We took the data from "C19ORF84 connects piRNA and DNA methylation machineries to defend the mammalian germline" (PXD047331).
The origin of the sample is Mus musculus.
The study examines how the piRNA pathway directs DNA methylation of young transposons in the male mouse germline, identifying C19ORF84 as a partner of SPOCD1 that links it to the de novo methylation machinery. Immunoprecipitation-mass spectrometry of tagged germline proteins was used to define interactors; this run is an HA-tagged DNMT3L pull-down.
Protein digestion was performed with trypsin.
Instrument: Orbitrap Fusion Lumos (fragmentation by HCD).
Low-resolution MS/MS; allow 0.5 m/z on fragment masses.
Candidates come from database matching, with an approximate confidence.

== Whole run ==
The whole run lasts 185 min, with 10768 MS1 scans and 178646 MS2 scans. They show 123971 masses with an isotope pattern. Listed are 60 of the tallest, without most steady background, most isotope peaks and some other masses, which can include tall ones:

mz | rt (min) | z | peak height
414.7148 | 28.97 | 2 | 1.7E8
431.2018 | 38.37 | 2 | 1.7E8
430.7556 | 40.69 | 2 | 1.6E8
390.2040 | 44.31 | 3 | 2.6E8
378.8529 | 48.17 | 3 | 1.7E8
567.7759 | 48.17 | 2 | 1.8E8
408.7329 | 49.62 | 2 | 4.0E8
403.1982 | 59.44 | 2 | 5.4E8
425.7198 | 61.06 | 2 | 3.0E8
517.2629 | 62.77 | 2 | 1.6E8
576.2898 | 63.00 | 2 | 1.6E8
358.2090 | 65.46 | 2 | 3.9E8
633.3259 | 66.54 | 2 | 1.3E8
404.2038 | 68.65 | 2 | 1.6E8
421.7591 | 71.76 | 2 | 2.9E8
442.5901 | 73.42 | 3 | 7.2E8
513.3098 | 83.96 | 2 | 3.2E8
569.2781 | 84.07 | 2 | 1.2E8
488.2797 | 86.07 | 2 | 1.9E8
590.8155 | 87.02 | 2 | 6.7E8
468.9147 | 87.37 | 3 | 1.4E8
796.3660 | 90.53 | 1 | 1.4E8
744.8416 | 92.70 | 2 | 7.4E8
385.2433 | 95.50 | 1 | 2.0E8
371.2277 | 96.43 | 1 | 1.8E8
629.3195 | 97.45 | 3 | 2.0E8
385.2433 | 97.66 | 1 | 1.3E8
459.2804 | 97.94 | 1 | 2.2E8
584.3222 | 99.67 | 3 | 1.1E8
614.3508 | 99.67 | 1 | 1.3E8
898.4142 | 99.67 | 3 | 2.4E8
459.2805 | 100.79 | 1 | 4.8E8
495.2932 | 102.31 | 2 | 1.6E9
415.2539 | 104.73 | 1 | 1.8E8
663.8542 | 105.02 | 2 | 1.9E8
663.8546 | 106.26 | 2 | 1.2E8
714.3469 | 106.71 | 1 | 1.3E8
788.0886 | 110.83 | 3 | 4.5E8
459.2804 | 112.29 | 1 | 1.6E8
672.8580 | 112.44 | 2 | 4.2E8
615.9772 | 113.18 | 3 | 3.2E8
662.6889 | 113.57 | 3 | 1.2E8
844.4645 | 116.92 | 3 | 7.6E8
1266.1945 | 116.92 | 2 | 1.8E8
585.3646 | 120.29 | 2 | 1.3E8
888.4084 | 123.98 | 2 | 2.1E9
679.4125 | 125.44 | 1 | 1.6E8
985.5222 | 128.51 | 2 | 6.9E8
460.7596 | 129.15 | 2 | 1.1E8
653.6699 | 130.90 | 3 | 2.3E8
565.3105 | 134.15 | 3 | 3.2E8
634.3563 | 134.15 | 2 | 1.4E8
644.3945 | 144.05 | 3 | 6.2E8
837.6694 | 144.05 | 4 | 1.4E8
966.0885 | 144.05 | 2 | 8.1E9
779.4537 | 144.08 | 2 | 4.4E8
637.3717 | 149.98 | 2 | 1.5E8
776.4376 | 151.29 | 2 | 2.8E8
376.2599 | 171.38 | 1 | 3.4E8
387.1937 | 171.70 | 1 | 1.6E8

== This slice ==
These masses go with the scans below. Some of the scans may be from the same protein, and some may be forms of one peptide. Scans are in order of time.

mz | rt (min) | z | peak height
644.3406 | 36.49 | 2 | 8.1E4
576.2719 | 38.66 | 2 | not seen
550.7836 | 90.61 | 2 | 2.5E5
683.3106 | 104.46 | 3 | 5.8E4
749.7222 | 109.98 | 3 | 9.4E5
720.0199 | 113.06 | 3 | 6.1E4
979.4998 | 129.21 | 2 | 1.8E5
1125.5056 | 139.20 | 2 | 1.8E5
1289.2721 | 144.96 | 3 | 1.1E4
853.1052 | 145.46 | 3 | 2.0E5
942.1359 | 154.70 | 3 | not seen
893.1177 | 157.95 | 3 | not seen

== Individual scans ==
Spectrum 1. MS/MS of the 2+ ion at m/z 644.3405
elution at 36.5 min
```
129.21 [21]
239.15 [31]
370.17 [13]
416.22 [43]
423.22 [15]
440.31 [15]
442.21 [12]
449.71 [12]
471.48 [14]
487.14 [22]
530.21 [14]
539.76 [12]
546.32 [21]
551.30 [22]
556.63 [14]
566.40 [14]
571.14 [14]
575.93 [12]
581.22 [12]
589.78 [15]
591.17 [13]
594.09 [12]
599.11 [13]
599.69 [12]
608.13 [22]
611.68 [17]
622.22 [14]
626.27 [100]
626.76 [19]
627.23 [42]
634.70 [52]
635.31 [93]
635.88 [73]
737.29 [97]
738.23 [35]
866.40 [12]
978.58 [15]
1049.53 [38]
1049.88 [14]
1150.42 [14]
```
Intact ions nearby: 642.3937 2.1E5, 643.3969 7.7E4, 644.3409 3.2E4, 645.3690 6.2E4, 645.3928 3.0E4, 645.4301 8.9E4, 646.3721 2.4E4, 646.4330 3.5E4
Marked peaks:
y6: 737.29
y8 +LK: 978.58
y9 +A: 1049.53
y10(2+) +T: 575.93
b2 +HT: 239.15
b4 +AL: 423.22
b5 +K: 551.30
prec-H2O(2+): 635.31
y6 M+1: 738.23
Top candidate: HTALKPHAC(+57.02)PR
ID confidence: confident
Source protein: Flt3-interacting zinc finger protein 1 (Fiz1, Q9WTJ4)

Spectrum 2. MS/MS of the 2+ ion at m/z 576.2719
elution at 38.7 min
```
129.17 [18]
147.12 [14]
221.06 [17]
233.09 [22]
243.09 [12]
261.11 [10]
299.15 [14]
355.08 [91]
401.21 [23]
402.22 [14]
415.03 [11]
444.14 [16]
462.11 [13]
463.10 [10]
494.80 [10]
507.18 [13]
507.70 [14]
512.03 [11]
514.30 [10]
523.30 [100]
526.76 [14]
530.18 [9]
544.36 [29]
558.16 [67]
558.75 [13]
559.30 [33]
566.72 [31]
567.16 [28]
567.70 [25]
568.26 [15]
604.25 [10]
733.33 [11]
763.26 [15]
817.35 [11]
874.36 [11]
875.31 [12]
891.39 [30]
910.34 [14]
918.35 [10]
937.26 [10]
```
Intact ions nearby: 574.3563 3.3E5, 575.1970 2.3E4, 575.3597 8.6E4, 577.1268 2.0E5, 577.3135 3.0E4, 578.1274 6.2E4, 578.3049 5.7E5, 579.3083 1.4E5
Marked peaks:
y1 +K: 147.12
y7: 763.26
y8 +Q: 891.39
b2 +M(+15.99)L: 261.11
b7: 817.35
b8 +T: 918.35
y1-H2O: 129.17
y8-NH3: 874.36
b2-H2O: 243.09
a2: 233.09
prec-H2O(2+): 567.16
Top candidate: M(+15.99)LQDQQGTSK
ID confidence: confident
Source protein: Patatin-like phospholipase domain-containing protein 7 (Pnpla7, A2AJ88)

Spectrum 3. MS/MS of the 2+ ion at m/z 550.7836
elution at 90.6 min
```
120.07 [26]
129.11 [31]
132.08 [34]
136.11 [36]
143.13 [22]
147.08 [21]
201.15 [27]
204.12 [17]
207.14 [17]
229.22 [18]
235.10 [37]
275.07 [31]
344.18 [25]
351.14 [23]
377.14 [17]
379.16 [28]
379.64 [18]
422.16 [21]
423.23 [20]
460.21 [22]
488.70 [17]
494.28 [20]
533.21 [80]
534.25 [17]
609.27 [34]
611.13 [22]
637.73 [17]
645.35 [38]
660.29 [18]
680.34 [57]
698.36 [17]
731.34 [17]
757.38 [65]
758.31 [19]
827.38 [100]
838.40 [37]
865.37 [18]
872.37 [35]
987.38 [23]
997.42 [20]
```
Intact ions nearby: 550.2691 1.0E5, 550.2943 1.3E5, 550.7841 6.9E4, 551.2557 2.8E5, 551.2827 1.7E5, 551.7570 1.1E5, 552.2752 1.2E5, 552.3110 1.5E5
Marked peaks:
y4: 460.21
y6 +SL: 660.29
y7 +P: 757.38
y7(2+): 379.16
y8 +D: 872.37
y9 +D: 987.38
y9(2+): 494.28
b2 +LD: 229.22
b3 +D: 344.18
a2: 201.15
y7 M+1: 758.31
Top candidate: LDDPSLLDGR
ID confidence: confident
Source protein: Patatin-like phospholipase domain-containing protein 7 (Pnpla7, A2AJ88)

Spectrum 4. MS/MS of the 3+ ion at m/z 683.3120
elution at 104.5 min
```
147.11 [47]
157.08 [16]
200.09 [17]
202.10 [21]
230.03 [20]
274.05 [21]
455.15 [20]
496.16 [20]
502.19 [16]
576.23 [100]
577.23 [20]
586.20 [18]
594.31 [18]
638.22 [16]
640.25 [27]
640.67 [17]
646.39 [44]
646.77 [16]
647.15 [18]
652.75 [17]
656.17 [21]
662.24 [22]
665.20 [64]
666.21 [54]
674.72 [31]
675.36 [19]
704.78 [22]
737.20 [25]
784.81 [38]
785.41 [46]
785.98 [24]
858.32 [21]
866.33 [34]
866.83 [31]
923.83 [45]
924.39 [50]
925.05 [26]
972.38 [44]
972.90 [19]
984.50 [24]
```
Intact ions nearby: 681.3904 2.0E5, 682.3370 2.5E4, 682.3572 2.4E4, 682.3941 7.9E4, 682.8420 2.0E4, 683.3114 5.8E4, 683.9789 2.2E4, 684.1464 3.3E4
Marked peaks:
y8(2+): 502.19
y11(2+) +EYL: 704.78
y12(2+) +C(+57.02): 784.81
y13(2+) +Y: 866.33
y14(2+) +D: 924.39
b2 +NS: 202.10
b5 +DYC(+57.02): 640.25
y1-H2O: 157.08
y10(2+) or b10-H2O(2+): 640.67
Top candidate: NSDYC(+57.02)EYLRPPIDSYR
ID confidence: fairly confident
Source protein: Patatin-like phospholipase domain-containing protein 7 (Pnpla7, A2AJ88)

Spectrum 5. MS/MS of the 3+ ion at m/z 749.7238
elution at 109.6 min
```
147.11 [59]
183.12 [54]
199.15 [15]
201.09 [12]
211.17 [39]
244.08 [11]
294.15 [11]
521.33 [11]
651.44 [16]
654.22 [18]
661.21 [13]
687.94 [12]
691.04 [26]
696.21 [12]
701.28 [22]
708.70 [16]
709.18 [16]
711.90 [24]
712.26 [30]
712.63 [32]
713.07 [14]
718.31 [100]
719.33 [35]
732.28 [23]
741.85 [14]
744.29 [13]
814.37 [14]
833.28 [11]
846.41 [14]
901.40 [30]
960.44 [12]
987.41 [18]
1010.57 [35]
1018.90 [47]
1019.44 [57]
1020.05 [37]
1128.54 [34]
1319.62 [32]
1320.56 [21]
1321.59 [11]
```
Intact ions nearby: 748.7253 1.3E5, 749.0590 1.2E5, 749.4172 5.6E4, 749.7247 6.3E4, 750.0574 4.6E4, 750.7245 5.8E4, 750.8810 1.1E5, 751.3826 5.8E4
Marked peaks:
y1 +K: 147.11
y2 +M(+15.99): 294.15
y6: 718.31
y7 +D: 833.28
y11(2+): 661.21
y17(2+): 1019.44
y18(3+) +P: 712.26
b2 +LP: 211.17
b7: 814.37
b11(2+): 651.44
y6-NH3: 701.28
a2: 183.12
y6 M+1: 719.33
Top candidate: LPPIQQHILNM(+15.99)LDPPTEM(+15.99)K
ID confidence: fairly confident
Source protein: X-ray repair cross-complementing protein 5 (Xrcc5, P27641)

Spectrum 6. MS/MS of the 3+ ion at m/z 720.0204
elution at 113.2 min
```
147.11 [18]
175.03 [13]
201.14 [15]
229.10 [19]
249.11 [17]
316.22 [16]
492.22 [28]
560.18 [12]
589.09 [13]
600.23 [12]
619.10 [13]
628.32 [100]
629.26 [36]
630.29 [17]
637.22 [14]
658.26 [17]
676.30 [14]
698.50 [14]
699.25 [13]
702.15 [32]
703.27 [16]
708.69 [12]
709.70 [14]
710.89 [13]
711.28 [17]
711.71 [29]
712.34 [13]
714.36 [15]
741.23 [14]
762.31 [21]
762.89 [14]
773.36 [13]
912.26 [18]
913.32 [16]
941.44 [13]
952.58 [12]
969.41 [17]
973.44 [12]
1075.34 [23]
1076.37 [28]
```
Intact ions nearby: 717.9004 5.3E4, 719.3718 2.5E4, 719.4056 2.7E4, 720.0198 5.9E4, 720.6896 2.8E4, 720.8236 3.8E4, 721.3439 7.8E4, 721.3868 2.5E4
Marked peaks:
y1 +R: 175.03
y6: 628.32
y7 +L: 741.23
y9 +NN: 969.41
b9: 912.26
b10 +Y: 1075.34
b13(2+) +INN: 708.69
y2-NH3: 229.10
y6 M+1: 629.26
Top candidate: DGHLLM(+15.99)DGGYINNLPADVAR picked at isotope +1
ID confidence: fairly confident
Source protein: Patatin-like phospholipase domain-containing protein 7 (Pnpla7, A2AJ88)

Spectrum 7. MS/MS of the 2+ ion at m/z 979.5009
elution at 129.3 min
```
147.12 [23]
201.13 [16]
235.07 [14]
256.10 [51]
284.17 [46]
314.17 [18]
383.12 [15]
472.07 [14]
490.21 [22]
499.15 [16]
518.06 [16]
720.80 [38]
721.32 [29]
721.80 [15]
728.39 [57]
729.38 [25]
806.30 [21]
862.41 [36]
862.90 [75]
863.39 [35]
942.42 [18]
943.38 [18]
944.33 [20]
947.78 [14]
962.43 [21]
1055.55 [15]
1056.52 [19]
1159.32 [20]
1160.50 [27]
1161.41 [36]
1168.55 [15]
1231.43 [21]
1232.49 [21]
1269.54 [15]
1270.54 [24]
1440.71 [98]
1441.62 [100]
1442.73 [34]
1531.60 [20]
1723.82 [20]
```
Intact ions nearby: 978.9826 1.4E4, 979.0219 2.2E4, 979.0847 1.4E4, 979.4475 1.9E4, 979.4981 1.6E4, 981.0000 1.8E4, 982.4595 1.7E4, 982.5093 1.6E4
Marked peaks:
y1 +K: 147.12
y7: 728.39
y9 +TI: 942.42
y9(2+): 472.07
y10 +L: 1055.55
y13 +PC(+57.02)Q: 1440.71
y13(2+): 720.80
y15 +PW: 1723.82
y15(2+): 862.90
b2 +SM(+15.99): 235.07
b4 +PW: 518.06
b3-H2O: 314.17
b11-H2O: 1269.54
b11-NH3: 1270.54
a4: 490.21
y7 M+1: 729.38
y13 M+1: 1441.62
Top candidate: SM(+15.99)PWPC(+57.02)QLTIGPNLSIK
ID confidence: fairly confident
Source protein: X-ray repair cross-complementing protein 5 (Xrcc5, P27641)

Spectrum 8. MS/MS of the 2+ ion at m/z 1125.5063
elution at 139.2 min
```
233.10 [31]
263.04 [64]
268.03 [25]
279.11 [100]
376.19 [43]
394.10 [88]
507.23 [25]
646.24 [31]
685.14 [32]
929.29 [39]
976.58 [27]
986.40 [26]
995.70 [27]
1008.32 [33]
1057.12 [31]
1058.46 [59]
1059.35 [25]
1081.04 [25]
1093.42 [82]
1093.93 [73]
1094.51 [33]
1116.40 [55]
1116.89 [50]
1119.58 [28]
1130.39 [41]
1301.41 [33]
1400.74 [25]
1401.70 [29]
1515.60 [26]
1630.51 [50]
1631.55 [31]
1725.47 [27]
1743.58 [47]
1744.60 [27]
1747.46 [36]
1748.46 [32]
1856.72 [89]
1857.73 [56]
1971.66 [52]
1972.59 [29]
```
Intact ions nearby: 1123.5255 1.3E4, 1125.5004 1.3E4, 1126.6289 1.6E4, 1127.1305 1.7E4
Marked peaks:
y2 +M(+15.99)I: 279.11
y3 +D: 394.10
y4 +L: 507.23
b6: 646.24
b9 +GPE: 929.29
b10 +E: 1058.46
b13 +AGD: 1301.41
b14 +V: 1400.74
b15 +D: 1515.60
b16 +D: 1630.51
b17 +L: 1743.58
b18 +L: 1856.72
b19 +D: 1971.66
b19(2+): 986.40
y20-H2O(2+): 1081.04
b7-H2O: 685.14
b17-H2O: 1725.47
prec-H2O(2+): 1116.40
b10 M+1: 1059.35
b16 M+1: 1631.55
b17 M+1: 1744.60
b18 M+1: 1857.73
b19 M+1: 1972.59
Top candidate: AKEDTTGPEEAGDVDDLLDM(+15.99)I
ID confidence: confident
Source protein: X-ray repair cross-complementing protein 5 (Xrcc5, P27641)

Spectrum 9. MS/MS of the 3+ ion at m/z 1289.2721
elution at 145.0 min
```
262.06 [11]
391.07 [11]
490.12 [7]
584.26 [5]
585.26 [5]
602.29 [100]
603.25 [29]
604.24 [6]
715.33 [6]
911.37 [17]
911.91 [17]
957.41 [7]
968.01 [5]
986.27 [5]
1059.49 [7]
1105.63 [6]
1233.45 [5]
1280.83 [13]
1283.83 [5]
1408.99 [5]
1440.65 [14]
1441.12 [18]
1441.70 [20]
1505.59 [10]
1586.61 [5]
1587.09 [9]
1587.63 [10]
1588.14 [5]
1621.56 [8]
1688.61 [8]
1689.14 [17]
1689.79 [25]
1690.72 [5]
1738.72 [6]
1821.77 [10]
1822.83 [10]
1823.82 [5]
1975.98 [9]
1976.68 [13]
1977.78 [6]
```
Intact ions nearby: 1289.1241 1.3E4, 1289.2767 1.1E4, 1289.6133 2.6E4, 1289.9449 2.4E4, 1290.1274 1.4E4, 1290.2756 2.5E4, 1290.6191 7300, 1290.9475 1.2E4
Marked peaks:
y15: 1821.77
y15(2+): 911.37
y16(2+) +I: 968.01
y24(2+): 1441.12
y25(2+) +E: 1505.59
y26(2+) +Y: 1587.09
y28(2+) +GF: 1689.14
y29(2+) +V: 1738.72
b2 +M(+15.99)N: 262.06
b3 +E: 391.07
b4 +V: 490.12
b8: 986.27
b13: 1621.56
b16-H2O(2+): 957.41
y15 M+1: 1822.83
Top candidate: M(+15.99)NEVGFYEPFM(+15.99)DEPNVIPNKPYTEEELVEFVK
ID confidence: fairly confident
Source protein: Calsequestrin-2 (Casq2, O09161)

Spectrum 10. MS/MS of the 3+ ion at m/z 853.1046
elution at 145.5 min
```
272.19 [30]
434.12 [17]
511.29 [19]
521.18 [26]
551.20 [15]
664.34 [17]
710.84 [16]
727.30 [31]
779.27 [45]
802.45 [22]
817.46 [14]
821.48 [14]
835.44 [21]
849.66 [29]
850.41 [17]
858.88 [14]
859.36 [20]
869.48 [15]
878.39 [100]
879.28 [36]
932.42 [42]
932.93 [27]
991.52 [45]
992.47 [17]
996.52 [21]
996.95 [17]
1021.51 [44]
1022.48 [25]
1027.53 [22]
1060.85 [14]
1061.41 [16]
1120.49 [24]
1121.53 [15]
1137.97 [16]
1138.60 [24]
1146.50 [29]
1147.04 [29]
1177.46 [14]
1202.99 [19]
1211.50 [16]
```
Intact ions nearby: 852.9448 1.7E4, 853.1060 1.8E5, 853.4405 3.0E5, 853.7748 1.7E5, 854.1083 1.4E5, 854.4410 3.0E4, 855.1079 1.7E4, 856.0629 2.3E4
Marked peaks:
y2 +PR: 272.19
y11: 1021.51
y11(2+): 511.29
y24(2+): 1120.49
b3 +(+42.01)-M(+15.99)ED: 434.12
b4 +S: 521.18
b16(2+): 817.46
y9-NH3: 850.41
y11 M+1: 1022.48
Top candidate: (+42.01)-M(+15.99)EDSSLPVVPAPIAAPGPAPSATAPR
ID confidence: tentative
Source protein: Flt3-interacting zinc finger protein 1 (Fiz1, Q9WTJ4), if the peptide is right

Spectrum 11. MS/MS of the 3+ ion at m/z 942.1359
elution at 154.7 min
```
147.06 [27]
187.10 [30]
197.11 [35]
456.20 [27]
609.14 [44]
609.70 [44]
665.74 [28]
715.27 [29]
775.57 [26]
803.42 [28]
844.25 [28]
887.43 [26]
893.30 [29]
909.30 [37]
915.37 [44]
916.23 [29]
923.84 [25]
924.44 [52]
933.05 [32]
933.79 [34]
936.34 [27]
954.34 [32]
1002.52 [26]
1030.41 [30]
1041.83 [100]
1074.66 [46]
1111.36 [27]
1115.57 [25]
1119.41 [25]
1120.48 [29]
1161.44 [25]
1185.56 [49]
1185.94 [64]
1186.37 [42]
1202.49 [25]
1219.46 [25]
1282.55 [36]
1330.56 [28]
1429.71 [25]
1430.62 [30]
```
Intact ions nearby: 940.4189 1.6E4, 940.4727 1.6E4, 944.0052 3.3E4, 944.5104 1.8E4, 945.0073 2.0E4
Marked peaks:
y1 +K: 147.06
y12: 1119.41
y13 +Y: 1282.55
b11(2+): 609.70
b12 +L: 1330.56
b12(2+): 665.74
b13 +V: 1429.71
b13(2+): 715.27
b23(2+): 1219.46
y2-NH3: 187.10
b8-NH3 or y18-H2O(2+): 887.43
b17-H2O(2+) or b17-NH3(2+): 923.84
prec-H2O(3+): 936.34
Top candidate: (-17.03)-QVFSESKDEIALVLYGTDGTDNALAGK
ID confidence: fairly confident
Source protein: X-ray repair cross-complementing protein 5 (Xrcc5, P27641)

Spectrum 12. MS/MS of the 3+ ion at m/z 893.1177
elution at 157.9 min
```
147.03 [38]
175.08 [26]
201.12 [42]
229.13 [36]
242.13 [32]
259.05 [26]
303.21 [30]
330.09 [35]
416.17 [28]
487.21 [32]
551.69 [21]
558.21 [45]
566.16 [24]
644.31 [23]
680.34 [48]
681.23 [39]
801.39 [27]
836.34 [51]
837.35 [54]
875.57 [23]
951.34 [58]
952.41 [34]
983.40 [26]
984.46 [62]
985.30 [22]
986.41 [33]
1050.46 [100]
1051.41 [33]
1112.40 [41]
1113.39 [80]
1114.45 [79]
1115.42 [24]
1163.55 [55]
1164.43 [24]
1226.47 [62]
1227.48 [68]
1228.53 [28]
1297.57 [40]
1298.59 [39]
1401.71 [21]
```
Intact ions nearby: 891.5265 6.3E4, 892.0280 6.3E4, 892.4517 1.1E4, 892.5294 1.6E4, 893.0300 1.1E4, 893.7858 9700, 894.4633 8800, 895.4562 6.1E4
Marked peaks:
y1 +R: 175.08
y2 +Q: 303.21
y3 +I: 416.17
y5 +DL: 644.31
y7 +C(+57.02)M(+15.99): 951.34
y8 +V: 1050.46
y9 +I: 1163.55
b2 +IQ: 242.13
b10(2+): 551.69
b13 +LDA: 1401.71
y7 M+1: 952.41
y8 M+1: 1051.41
y9 M+1: 1164.43
Top candidate: IQPSSQQADFLDALIVC(+57.02)M(+15.99)DLIQR
ID confidence: fairly confident
Source protein: X-ray repair cross-complementing protein 5 (Xrcc5, P27641)

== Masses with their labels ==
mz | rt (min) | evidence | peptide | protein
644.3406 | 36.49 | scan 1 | HTALKPHAC(+57.02)PR | Fiz1
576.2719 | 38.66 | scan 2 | M(+15.99)LQDQQGTSK | Pnpla7
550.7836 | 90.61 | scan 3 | LDDPSLLDGR | Pnpla7
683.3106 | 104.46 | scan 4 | NSDYC(+57.02)EYLRPPIDSYR | Pnpla7
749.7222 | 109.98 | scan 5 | LPPIQQHILNM(+15.99)LDPPTEM(+15.99)K | Xrcc5
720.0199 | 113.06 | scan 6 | DGHLLM(+15.99)DGGYINNLPADVAR picked at isotope +1 | Pnpla7
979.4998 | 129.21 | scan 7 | SM(+15.99)PWPC(+57.02)QLTIGPNLSIK | Xrcc5
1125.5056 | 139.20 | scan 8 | AKEDTTGPEEAGDVDDLLDM(+15.99)I | Xrcc5
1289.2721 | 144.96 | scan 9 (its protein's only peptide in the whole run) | M(+15.99)NEVGFYEPFM(+15.99)DEPNVIPNKPYTEEELVEFVK | Casq2 (rests on one peptide)
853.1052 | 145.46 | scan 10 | (+42.01)-M(+15.99)EDSSLPVVPAPIAAPGPAPSATAPR (uncertain) | Fiz1, if the peptide is right
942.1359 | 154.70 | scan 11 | (-17.03)-QVFSESKDEIALVLYGTDGTDNALAGK | Xrcc5
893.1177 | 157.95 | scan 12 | IQPSSQQADFLDALIVC(+57.02)M(+15.99)DLIQR | Xrcc5

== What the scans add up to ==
- Scans 2, 3, 4 and 6: 4 peptides of Patatin-like phospholipase domain-containing protein 7 (Pnpla7, A2AJ88). These scans cover residues 487-496, 1097-1116, 1186-1201 and 1235-1244 of its 1352 residues.
- Scans 5, 7, 8, 11 and 12: 5 peptides of X-ray repair cross-complementing protein 5 (Xrcc5, P27641). These scans cover residues 45-71, 98-120, 244-260, 505-523 and 712-732 of its 732 residues.